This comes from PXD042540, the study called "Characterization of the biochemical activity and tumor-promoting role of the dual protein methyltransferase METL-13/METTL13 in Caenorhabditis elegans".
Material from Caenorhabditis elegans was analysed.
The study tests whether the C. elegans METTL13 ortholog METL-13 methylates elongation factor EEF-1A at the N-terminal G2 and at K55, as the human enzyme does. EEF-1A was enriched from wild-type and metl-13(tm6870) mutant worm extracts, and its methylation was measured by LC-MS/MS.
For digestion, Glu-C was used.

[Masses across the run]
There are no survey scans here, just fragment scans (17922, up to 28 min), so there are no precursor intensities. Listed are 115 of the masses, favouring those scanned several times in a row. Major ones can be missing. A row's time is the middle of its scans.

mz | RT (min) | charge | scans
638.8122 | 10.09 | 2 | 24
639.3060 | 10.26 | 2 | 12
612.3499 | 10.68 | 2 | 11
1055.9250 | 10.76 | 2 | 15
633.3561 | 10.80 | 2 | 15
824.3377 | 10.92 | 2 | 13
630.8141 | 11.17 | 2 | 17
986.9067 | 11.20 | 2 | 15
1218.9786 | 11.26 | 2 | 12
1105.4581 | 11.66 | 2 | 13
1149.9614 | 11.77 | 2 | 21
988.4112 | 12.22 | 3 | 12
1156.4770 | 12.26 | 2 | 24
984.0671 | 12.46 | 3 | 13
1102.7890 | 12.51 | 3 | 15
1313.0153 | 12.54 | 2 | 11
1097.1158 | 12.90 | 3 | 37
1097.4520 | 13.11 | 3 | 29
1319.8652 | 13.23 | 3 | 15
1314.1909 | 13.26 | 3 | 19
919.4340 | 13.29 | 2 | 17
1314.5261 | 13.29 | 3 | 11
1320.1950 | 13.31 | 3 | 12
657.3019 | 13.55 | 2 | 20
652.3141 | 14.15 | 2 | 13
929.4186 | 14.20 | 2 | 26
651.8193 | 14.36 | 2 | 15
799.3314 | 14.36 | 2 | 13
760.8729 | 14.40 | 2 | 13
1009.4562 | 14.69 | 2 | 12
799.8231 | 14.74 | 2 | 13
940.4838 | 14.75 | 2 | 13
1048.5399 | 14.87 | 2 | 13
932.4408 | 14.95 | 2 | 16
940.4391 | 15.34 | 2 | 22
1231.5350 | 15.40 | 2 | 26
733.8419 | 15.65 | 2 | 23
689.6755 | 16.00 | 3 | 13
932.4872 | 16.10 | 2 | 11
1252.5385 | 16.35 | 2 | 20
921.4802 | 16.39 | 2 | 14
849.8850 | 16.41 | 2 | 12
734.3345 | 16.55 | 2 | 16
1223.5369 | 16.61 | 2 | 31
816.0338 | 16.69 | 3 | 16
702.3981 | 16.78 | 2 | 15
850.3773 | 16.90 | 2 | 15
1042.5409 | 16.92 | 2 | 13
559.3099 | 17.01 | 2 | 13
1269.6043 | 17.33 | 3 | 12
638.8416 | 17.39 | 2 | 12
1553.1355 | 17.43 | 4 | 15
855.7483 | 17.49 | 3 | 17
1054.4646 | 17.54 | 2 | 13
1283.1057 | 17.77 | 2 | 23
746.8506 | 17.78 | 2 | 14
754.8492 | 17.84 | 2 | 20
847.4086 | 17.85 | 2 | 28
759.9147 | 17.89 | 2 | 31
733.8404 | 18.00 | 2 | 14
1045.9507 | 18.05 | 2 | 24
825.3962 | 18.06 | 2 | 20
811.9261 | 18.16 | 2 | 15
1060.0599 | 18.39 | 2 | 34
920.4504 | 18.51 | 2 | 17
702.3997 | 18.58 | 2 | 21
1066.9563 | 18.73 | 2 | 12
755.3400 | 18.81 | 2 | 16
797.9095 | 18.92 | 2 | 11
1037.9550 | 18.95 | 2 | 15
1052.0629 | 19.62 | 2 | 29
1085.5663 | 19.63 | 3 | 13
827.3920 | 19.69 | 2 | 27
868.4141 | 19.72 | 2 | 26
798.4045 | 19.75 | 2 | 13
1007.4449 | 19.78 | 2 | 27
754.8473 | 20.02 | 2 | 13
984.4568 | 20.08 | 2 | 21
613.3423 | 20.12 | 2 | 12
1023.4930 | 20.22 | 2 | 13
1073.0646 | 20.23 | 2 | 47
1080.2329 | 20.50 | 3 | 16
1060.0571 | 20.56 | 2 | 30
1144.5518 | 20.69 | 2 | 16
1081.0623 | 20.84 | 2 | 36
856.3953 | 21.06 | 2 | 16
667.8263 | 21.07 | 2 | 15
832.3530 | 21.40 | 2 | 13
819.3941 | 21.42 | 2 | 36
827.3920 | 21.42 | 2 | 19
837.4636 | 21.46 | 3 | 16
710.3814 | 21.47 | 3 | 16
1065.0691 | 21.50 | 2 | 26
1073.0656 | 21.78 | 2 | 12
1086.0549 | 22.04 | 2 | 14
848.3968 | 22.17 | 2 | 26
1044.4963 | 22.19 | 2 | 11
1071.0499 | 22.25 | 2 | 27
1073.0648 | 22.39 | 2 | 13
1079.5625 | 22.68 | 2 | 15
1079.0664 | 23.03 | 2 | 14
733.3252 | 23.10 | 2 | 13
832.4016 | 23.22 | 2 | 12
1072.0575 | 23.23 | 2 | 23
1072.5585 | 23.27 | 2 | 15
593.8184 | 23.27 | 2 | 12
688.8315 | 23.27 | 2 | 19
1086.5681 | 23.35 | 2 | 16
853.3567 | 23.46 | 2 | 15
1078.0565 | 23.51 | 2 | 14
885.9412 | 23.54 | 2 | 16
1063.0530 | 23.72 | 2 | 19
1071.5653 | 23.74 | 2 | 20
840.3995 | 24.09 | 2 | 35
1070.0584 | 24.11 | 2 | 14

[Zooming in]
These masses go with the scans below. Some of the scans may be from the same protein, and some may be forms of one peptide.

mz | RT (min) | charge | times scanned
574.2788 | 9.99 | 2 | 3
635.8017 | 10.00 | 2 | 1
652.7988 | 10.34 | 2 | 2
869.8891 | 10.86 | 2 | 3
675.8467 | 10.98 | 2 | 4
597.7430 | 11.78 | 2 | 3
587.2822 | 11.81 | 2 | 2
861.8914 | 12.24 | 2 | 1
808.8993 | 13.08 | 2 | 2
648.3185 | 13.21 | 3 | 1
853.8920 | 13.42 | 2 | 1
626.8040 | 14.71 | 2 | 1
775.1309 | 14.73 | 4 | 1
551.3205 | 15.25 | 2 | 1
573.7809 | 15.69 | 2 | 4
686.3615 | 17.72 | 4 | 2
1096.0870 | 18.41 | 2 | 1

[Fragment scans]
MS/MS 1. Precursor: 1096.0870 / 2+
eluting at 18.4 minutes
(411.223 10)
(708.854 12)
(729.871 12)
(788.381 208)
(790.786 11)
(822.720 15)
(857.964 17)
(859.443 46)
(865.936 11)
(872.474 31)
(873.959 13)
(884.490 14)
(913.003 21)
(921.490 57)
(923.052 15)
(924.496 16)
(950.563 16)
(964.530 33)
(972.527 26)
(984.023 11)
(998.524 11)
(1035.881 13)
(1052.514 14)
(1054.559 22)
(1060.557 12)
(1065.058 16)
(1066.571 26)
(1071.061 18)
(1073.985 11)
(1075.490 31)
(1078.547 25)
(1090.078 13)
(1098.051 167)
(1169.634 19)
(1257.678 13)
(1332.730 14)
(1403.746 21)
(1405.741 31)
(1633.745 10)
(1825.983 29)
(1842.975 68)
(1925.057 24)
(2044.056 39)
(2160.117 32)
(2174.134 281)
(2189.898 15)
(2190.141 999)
Ranking: unassigned

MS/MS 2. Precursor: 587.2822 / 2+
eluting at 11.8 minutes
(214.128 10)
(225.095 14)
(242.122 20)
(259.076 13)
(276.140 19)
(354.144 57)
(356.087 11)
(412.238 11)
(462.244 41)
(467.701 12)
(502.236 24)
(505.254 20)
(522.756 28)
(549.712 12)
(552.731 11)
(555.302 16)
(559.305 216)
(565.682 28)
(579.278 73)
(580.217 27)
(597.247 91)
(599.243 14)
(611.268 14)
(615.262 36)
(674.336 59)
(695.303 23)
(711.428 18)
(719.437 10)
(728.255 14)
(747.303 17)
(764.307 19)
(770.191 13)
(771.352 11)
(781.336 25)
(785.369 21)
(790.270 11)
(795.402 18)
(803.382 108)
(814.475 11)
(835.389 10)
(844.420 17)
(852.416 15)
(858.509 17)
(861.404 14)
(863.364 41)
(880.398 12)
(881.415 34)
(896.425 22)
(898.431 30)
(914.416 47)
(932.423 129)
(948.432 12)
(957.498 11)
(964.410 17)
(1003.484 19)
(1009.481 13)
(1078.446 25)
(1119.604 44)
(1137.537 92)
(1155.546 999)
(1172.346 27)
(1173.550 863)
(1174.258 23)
Ranking:
1. QLEEDPSVKE [high]
Source protein: Resistance to inhibitors of cholinesterase protein 3 (ric-3, Q22472)
Peak annotations:
505.254  b9-NH3^2
559.305  y5
597.247  b5-H2O
615.262  b5
674.336  y6
781.336  b7-H2O
785.369  y7-H2O
803.382  y7
880.398  b8-H2O
898.431  b8
914.416  y8-H2O
932.423  y8
1009.481  b9-NH3

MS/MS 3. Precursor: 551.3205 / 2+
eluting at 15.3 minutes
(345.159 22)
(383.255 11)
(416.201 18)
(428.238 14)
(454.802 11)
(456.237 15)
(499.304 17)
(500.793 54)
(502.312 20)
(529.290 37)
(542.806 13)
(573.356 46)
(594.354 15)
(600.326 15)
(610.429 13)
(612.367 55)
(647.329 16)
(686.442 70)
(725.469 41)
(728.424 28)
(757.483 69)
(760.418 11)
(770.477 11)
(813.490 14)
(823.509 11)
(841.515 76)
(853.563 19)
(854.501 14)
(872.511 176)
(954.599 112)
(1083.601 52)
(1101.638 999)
Ranking:
1. TKDAIAKLLE [fairly high]
Source protein: glutamate--tRNA ligase (ears-1, Q23315)
Peak annotations:
428.238  y8-NH3^2
529.290  b5
542.806  p-NH3^2
573.356  y5
600.326  b6
686.442  y6
728.424  b7
757.483  y7
823.509  b8-H2O
841.515  b8
854.501  y8-H2O
872.511  y8
954.599  b9

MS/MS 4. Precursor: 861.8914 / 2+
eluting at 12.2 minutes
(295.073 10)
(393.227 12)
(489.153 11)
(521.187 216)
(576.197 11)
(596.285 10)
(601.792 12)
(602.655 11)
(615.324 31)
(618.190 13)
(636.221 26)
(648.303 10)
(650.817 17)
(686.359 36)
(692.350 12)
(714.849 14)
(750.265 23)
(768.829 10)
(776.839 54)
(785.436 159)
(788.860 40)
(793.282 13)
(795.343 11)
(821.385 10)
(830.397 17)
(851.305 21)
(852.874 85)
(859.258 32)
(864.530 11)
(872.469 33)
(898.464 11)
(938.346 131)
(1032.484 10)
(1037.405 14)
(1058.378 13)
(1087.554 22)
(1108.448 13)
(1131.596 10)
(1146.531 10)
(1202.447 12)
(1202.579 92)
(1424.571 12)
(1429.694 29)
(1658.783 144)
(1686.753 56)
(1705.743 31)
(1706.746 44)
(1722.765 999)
Ranking:
1. VAQGMKAVSTNDPEM(+15.99)E [high]
Source protein: Uncharacterized protein F54F2.9 (F54F2.9, P34454)
Peak annotations:
393.227  b8^2
521.187  y4
601.792  b12^2
615.324  b6
636.221  y5
686.359  b7
714.849  b14^2
750.265  y6
776.839  y14^2
785.436  b8
851.305  y7
852.874  p-H2O^2
872.469  b9
938.346  y8
1037.405  y9
1087.554  b11
1108.448  y10
1202.579  b12
1722.765  p

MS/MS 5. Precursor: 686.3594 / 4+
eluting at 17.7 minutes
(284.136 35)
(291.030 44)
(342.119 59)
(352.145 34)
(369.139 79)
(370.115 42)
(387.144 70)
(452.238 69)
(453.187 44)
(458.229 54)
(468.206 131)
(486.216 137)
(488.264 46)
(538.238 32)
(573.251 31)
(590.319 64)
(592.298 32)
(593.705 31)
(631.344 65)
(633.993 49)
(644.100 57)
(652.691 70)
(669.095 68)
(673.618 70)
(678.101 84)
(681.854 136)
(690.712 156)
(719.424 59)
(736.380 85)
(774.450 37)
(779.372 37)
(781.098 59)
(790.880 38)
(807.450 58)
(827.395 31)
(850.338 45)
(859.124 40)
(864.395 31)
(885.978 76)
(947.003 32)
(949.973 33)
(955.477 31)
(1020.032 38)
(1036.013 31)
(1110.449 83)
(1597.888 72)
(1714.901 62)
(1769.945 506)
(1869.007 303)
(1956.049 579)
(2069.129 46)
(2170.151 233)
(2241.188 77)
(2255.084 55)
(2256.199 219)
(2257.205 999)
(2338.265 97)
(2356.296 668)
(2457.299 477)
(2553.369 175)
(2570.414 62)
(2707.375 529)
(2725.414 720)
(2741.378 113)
Ranking:
1. GNNTVSTLSVGDYFAAKMAALKAKRE [fairly high]
Source protein: G-patch domain-containing protein (CELE_T23G7.3, Q22705)
Peak annotations:
652.691  y18^3
681.854  p-H2O^4
955.477  b10-H2O
1597.888  y14
1769.945  y16
1869.007  y17
1956.049  y18
2069.129  y19
2170.151  y20
2257.205  y21
2338.265  y22-H2O
2356.296  y22
2457.299  y23
2553.369  y24-H2O

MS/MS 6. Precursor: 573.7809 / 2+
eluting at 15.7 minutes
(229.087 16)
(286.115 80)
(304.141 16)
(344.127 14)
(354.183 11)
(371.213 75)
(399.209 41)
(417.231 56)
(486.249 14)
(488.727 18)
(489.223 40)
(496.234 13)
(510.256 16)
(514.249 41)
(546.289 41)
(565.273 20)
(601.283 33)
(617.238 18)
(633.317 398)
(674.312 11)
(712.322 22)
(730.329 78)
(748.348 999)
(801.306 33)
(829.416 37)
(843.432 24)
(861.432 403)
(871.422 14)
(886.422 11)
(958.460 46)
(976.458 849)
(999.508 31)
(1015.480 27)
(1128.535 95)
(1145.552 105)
Ranking:
1. GIDIDSEIRE [high]
Source protein: Resistance to inhibitors of cholinesterase protein 3 (ric-3, Q22472)
Peak annotations:
488.727  y8^2
496.234  b5-H2O
514.249  b5
546.289  y4
565.273  p-NH3^2
601.283  b6
633.317  y5
712.322  b7-H2O
730.329  b7
748.348  y6
843.432  y7-H2O
861.432  y7
958.460  y8-H2O
976.458  y8
999.508  b9

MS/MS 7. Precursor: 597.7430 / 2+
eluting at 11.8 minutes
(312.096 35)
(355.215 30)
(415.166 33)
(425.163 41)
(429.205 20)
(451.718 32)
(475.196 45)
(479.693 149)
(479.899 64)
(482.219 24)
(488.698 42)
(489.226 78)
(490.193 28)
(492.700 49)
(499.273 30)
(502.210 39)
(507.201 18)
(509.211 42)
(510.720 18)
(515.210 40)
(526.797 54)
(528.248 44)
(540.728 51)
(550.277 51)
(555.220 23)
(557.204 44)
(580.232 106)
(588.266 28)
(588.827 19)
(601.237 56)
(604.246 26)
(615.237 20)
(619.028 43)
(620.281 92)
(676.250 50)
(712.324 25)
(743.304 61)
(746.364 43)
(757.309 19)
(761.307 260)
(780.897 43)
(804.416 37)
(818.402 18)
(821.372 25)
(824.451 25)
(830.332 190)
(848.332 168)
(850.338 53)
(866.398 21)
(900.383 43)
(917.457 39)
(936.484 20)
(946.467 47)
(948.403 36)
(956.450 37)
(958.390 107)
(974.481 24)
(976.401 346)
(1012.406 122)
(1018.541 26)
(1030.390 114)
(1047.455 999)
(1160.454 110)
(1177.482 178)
Ranking:
1. KSEDDWSQAE [high]
Source protein: Uncharacterized protein F54F2.9 (F54F2.9, P34454)
Peak annotations:
479.693  b8-H2O^2
488.698  b8^2
515.210  b9-H2O^2
743.304  b6-H2O
761.307  b6
830.332  b7-H2O
848.332  b7
850.338  y7
948.403  a8
958.390  b8-H2O
976.401  b8
1047.455  b9

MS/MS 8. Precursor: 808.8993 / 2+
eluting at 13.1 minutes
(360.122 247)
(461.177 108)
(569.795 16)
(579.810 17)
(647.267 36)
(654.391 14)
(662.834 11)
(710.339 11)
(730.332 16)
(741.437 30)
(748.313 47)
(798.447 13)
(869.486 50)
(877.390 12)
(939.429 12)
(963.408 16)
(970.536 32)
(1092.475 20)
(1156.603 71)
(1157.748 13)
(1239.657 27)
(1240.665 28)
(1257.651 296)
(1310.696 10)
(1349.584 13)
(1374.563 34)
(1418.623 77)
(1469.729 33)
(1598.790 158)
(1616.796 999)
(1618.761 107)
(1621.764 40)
Ranking:
1. VVAQKQSGATWTPDE [high]
Source protein: Uncharacterized protein F54F2.9 (F54F2.9, P34454)
Peak annotations:
569.795  b11-H2O^2
647.267  y5
654.391  b6
741.437  b7
748.313  y6
798.447  b8
869.486  b9
963.408  y9
970.536  b10
1156.603  b11
1239.657  b12-H2O
1240.665  b12-H2O+i
1257.651  b12
1469.729  b14
1616.796  p

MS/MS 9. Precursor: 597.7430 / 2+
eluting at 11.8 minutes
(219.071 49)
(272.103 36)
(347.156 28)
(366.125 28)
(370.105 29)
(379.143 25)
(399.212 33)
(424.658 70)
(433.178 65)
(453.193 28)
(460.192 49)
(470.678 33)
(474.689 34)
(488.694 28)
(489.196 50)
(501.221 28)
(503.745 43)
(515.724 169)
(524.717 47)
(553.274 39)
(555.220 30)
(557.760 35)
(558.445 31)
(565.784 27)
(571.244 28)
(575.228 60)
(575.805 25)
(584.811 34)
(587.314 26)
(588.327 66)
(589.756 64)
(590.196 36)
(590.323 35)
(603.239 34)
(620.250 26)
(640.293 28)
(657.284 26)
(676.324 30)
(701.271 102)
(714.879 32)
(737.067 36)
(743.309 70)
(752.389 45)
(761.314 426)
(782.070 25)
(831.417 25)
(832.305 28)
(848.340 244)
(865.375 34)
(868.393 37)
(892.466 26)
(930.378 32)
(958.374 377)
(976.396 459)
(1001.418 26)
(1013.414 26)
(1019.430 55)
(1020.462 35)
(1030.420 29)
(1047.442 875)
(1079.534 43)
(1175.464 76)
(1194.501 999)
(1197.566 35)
Same precursor as scan 7 and at about the same time. The peaks in common include scan 7's b6, b7, b8 and b9.
Ranking:
1. KSEDDWSQAE [high]
Source protein: Uncharacterized protein F54F2.9 (F54F2.9, P34454)
Peak annotations:
347.156  y3
575.228  b5
603.239  y5-NH3
743.309  b6-H2O
761.314  b6
832.305  y7-H2O
848.340  b7
958.374  b8-H2O
976.396  b8
1030.420  b9-NH3
1047.442  b9

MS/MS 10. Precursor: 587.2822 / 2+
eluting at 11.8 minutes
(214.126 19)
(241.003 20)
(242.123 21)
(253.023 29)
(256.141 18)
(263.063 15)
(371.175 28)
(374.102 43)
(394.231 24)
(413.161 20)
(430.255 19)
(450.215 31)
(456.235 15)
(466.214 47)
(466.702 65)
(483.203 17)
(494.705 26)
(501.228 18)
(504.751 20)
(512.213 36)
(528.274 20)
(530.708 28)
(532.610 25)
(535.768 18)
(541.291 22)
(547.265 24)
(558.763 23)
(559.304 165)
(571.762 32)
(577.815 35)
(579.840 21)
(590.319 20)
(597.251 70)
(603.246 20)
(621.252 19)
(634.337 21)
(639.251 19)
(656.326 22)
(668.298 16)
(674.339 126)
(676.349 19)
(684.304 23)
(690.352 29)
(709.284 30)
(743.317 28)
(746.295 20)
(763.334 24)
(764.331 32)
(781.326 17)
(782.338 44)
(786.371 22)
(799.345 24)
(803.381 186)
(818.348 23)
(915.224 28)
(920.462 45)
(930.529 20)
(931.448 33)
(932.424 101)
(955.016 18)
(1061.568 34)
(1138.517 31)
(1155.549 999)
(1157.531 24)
Same precursor as scan 2 and at about the same time. The peaks in common include scan 2's y5, y6, y7 and y8.
Ranking:
1. QLEEDPSVKE [high]
Source protein: Resistance to inhibitors of cholinesterase protein 3 (ric-3, Q22472)
Peak annotations:
504.751  b9-H2O^2
559.304  y5
597.251  b5-H2O
656.326  y6-H2O
674.339  y6
799.345  b7
803.381  y7
932.424  y8

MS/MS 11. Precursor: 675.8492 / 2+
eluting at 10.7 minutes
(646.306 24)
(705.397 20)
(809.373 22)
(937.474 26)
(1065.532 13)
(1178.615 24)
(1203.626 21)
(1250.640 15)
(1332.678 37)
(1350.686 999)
Ranking:
1. TALQKYPKGTDE [fairly high]
Source protein: Uncharacterized protein F54F2.9 (F54F2.9, P34454)
Peak annotations:
646.306  y6
705.397  b6
809.373  y7
937.474  y8
1065.532  y9
1178.615  y10
1203.626  b11

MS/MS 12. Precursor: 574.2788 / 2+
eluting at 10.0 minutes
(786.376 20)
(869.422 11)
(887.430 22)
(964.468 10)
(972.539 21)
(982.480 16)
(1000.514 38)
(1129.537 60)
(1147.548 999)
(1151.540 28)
Ranking:
1. QRDKEETLE [fairly high]
Source protein: G-patch domain-containing protein (CELE_T23G7.3, Q22705)
Peak annotations:
786.376  b6
869.422  b7-H2O
887.430  b7
982.480  b8-H2O
1000.514  b8

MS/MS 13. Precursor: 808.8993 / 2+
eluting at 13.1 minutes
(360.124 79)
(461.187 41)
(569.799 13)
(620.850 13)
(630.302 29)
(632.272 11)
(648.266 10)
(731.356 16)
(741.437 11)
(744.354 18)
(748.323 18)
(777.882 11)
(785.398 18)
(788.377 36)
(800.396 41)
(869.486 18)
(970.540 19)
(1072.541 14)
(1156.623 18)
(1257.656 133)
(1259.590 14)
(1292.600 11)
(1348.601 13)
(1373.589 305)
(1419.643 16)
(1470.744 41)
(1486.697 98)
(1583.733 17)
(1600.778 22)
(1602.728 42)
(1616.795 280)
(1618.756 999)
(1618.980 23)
Same precursor as scan 8 and at about the same time. Shared peaks include scan 8's b7, b9, b10, b11, b12 and y6.
Ranking:
1. VVAQKQSGATWTPDE [fairly high]
Source protein: Uncharacterized protein F54F2.9 (F54F2.9, P34454)
Peak annotations:
461.187  y4
569.799  b11-H2O^2
741.437  b7
748.323  y6
800.396  p-NH3^2
869.486  b9
970.540  b10
1156.623  b11
1257.656  b12
1616.795  p

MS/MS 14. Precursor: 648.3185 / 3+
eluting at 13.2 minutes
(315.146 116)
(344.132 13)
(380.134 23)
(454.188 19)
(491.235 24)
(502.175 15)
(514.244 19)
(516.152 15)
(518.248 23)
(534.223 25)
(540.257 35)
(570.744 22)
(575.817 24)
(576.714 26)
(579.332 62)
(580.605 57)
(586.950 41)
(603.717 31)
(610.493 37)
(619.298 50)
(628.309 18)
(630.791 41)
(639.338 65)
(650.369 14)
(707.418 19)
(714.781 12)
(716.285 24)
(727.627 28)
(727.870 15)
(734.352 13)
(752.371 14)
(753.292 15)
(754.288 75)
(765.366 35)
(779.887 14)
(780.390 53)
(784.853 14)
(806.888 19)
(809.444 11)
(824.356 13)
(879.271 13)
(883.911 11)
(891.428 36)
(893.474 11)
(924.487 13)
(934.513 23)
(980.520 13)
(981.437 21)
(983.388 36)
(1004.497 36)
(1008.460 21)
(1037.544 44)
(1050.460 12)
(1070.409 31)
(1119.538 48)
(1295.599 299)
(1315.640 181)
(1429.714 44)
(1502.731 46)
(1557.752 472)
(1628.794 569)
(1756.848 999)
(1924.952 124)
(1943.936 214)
Ranking:
1. SVQAGANPVDLDAADKRSE [fairly high]
Source protein: Resistance to inhibitors of cholinesterase protein 3 (ric-3, Q22472)
Peak annotations:
628.309  b7
891.428  y8
1004.497  y9
1119.538  y10
1315.640  y12
1429.714  y13
1557.752  y15
1628.794  y16
1756.848  y17

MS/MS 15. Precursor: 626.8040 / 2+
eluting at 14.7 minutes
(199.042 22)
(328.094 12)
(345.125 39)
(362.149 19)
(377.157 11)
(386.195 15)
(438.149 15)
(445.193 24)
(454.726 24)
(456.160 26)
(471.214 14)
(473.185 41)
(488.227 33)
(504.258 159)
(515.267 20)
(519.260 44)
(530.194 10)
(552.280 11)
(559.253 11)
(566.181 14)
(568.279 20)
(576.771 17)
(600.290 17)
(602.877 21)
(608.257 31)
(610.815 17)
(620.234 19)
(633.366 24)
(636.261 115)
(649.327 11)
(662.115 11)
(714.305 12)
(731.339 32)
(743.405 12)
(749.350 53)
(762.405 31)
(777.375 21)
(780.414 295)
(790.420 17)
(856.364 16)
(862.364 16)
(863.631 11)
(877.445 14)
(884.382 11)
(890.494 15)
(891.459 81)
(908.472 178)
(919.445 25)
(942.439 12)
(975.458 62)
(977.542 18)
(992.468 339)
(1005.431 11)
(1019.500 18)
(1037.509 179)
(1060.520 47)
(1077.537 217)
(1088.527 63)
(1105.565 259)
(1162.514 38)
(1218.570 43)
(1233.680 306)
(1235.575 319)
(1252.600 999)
Ranking:
1. TNEQYIKDLE [high]
Source protein: Resistance to inhibitors of cholinesterase protein 3 (ric-3, Q22472)
Peak annotations:
488.227  b8-NH3^2
504.258  y4
519.260  y8^2
636.261  b5
731.339  b6-H2O
749.350  b6
762.405  y6-H2O
780.414  y6
877.445  b7
891.459  y7-NH3
908.472  y7
975.458  b8-NH3
992.468  b8
1019.500  y8-H2O
1037.509  y8
1088.527  b9-NH3
1105.565  b9
1252.600  p

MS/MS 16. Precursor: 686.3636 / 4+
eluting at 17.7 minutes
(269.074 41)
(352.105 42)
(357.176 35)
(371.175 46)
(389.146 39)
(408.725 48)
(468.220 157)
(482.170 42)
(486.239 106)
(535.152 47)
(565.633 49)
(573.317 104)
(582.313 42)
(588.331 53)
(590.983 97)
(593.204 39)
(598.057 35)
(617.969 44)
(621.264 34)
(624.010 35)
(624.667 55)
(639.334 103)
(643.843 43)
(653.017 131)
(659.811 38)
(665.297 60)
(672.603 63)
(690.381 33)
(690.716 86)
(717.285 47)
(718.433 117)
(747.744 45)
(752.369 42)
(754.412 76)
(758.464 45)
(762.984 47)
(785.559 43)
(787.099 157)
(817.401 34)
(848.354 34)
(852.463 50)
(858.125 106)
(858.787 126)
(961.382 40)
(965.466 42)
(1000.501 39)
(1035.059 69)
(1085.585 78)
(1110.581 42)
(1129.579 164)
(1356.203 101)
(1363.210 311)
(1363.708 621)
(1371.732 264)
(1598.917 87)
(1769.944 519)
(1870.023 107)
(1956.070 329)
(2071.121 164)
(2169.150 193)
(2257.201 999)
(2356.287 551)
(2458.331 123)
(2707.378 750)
The same precursor as scan 5 and at about the same time. Recurring here: scan 5's y16, y18, y21 and y22.
Ranking:
1. GNNTVSTLSVGDYFAAKMAALKAKRE [low]
Source protein: G-patch domain-containing protein (CELE_T23G7.3, Q22705), if the peptide is right
Peak annotations:
468.220  b5-H2O
486.239  b5
690.381  y19^3
1035.059  y19^2
1085.585  y20^2
1769.944  y16
1956.070  y18
2257.201  y21
2356.287  y22

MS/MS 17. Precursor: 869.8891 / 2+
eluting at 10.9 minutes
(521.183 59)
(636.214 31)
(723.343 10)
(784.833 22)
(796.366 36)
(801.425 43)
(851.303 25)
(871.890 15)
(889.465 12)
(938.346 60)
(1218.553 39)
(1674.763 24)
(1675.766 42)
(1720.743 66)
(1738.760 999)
Compared with scan 4, this peptide measures about 16.00 Da heavier. Recurring here: that scan's y4, y5, y7 and y8. Shifted by that mass, divided by the ion's charge: scan 4's b8 to 801.425, y14^2 to 784.833.
Ranking:
1. VAQGM(+15.99)KAVSTNDPEM(+15.99)E [fairly high]
Source protein: Uncharacterized protein F54F2.9 (F54F2.9, P34454)
Peak annotations:
521.183  y4
636.214  y5
784.833  y14^2
796.366  b15^2
801.425  b8
851.303  y7
938.346  y8
1218.553  y11-H2O
1738.760  p

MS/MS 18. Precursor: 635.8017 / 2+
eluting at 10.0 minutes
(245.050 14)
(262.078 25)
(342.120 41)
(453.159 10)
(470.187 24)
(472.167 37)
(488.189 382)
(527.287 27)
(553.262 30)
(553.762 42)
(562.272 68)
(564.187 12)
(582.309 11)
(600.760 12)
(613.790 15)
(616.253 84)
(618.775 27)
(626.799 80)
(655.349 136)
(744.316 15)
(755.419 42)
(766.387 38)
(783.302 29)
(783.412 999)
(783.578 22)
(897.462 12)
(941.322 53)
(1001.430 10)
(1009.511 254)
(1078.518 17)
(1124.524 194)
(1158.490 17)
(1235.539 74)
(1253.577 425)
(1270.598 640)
Ranking:
1. LREQQQPENE [high]
Source protein: G-patch domain-containing protein (CELE_T23G7.3, Q22705)
Peak annotations:
470.187  y4-H2O
488.189  y4
527.287  b4
553.262  b9-H2O^2
553.762  b9-NH3^2
562.272  b9^2
616.253  y5
626.799  p-H2O^2
655.349  b5
744.316  y6
766.387  b6-NH3
783.412  b6
1001.430  y8
1009.511  b8
1270.598  p

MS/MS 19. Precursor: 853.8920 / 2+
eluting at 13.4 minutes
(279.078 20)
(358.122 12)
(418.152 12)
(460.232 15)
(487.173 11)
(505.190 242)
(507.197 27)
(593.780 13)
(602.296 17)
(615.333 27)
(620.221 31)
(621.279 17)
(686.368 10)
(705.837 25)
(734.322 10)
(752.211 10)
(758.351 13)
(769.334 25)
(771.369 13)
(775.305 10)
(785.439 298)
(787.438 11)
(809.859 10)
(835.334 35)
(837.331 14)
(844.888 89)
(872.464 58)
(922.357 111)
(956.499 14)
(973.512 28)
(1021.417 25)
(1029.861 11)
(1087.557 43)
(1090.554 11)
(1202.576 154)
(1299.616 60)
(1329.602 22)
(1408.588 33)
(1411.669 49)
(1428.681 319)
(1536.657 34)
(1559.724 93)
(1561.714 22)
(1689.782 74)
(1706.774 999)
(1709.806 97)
Compared with scan 4, the neutral mass is about 16.00 Da lighter. Shared peaks include scan 4's b6, b7, b8, b9, b11 and b12. Shifted by that mass: scan 4's y4 to 505.190, y5 to 620.221, y8 to 922.357, y9 to 1021.417.
Ranking:
1. VAQGMKAVSTNDPEME [high]
Source protein: Uncharacterized protein F54F2.9 (F54F2.9, P34454)
Peak annotations:
505.190  y4
615.333  b6
620.221  y5
686.368  b7
705.837  b14-H2O^2
771.369  b15-H2O^2
785.439  b8
844.888  p-H2O^2
872.464  b9
922.357  y8
956.499  b10-NH3
973.512  b10
1021.417  y9
1087.557  b11
1202.576  b12
1299.616  b13
1408.588  y13
1411.669  b14-NH3
1428.681  b14
1536.657  y14
1559.724  b15
1706.774  p

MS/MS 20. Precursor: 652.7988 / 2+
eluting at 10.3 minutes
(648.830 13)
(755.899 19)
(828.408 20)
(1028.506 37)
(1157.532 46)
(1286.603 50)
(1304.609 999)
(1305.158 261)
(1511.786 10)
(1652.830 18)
Ranking:
1. (+42.01)-SRKVAEDAEEE [very low]
Source protein: Resistance to inhibitors of cholinesterase protein 3 (ric-3, Q22472), if the peptide is right
Peak annotations:
828.408  b7
1028.506  b9
1157.532  b10

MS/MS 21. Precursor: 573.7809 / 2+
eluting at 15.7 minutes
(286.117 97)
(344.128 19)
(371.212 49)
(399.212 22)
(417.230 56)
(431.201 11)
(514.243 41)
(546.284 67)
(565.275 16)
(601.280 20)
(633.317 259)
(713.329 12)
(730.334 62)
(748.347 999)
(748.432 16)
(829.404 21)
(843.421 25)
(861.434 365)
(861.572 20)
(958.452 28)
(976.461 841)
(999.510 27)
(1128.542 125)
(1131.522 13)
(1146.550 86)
The same precursor as scan 6 and at about the same time. Shared peaks include that scan's b6, b7, b9, y4, y5, y6, y7 and y8.
Ranking:
1. GIDIDSEIRE [high]
Source protein: Resistance to inhibitors of cholinesterase protein 3 (ric-3, Q22472)
Peak annotations:
514.243  b5
546.284  y4
565.275  p-NH3^2
601.280  b6
633.317  y5
730.334  b7
748.347  y6
843.421  b8
861.434  y7
958.452  y8-H2O
976.461  y8
999.510  b9

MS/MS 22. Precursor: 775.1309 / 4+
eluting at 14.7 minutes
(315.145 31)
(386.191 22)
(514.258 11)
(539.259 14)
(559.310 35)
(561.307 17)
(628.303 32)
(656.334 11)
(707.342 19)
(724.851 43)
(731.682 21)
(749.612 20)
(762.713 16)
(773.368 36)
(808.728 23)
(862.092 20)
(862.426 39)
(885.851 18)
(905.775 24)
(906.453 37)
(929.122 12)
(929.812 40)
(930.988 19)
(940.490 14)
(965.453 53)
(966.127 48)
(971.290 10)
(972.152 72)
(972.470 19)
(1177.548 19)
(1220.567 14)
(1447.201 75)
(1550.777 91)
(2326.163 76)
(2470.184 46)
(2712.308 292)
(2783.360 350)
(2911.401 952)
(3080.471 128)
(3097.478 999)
Relative to scan 14, this peptide measures about 1154.56 Da heavier. Shared peaks include that scan's b7. Shifted by that mass: that scan's y12 to 2470.184 (y22 here), y15 to 2712.308 (y25 here), y16 to 2783.360 (y26 here), y17 to 2911.401 (y27 here).
Ranking:
1. SVQAGANPVDLDAADKRSEQLEEDPSVKE [fairly high]
Source protein: Resistance to inhibitors of cholinesterase protein 3 (ric-3, Q22472)
Peak annotations:
514.258  b6
559.310  y5
628.303  b7
656.334  y6-H2O
707.342  b8-H2O
773.368  y13^2
808.728  b23^3
862.092  y23^3
862.426  y23^3+i
1220.567  b13-H2O
1447.201  y27-H2O^2
2470.184  y22
2712.308  y25
2783.360  y26
2911.401  y27

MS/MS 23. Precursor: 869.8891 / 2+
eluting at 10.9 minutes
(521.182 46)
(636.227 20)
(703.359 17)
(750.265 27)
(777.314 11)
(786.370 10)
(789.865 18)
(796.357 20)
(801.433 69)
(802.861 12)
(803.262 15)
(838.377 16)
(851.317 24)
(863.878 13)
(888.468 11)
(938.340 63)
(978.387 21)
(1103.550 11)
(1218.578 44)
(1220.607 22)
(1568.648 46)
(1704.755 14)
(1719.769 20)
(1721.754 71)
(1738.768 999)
The same precursor as scan 17 and at about the same time. Shared peaks include that scan's b8, b15^2, y4, y5, y7 and y8.
Ranking:
1. VAQGM(+15.99)KAVSTNDPEM(+15.99)E [fairly high]
Source protein: Uncharacterized protein F54F2.9 (F54F2.9, P34454)
Peak annotations:
521.182  y4
636.227  y5
750.265  y6
796.357  b15^2
801.433  b8
851.317  y7
888.468  b9
938.340  y8
1103.550  b11
1218.578  b12
1568.648  y14
1738.768  p

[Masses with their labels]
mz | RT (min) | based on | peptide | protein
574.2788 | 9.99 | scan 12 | QRDKEETLE | G-patch domain-containing protein (Q22705)
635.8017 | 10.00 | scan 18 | LREQQQPENE | G-patch domain-containing protein (Q22705)
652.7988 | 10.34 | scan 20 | (+42.01)-SRKVAEDAEEE (only a guess) | ric-3, if the peptide is right
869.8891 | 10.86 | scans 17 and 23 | VAQGM(+15.99)KAVSTNDPEM(+15.99)E | F54F2.9
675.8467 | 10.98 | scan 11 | TALQKYPKGTDE | F54F2.9
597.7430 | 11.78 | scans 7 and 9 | KSEDDWSQAE | F54F2.9
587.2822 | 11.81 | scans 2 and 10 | QLEEDPSVKE | ric-3
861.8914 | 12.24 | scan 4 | VAQGMKAVSTNDPEM(+15.99)E | F54F2.9
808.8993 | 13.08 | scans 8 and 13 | VVAQKQSGATWTPDE | F54F2.9
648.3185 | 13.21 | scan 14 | SVQAGANPVDLDAADKRSE | ric-3
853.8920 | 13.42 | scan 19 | VAQGMKAVSTNDPEME | F54F2.9
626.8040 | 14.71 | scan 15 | TNEQYIKDLE | ric-3
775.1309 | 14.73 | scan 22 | SVQAGANPVDLDAADKRSEQLEEDPSVKE | ric-3
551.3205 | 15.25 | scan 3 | TKDAIAKLLE | ears-1
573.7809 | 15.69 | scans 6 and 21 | GIDIDSEIRE | ric-3
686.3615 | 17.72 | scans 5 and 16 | GNNTVSTLSVGDYFAAKMAALKAKRE | G-patch domain-containing protein (Q22705)
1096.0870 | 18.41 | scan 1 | unassigned | -

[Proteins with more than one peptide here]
- Scans 2, 6, 10, 14, 15, 21 and 22: 5 peptides of Resistance to inhibitors of cholinesterase protein 3 (ric-3, Q22472). These scans cover residues 209-237, 244-253 and 350-359 of its 378 residues. Scan 20 may belong here too.
- Scans 4, 7, 8, 9, 11, 13, 17, 19 and 23: 4 peptides of Uncharacterized protein F54F2.9 (F54F2.9, P34454). These scans cover residues 248-263, 272-286, 352-361 and 367-378 of its 414 residues.
- Scans 5, 12 and 18: 3 peptides of G-patch domain-containing protein (CELE_T23G7.3, Q22705). These scans cover residues 191-216, 259-267 and 306-315 of its 339 residues. Scan 16 may belong here too.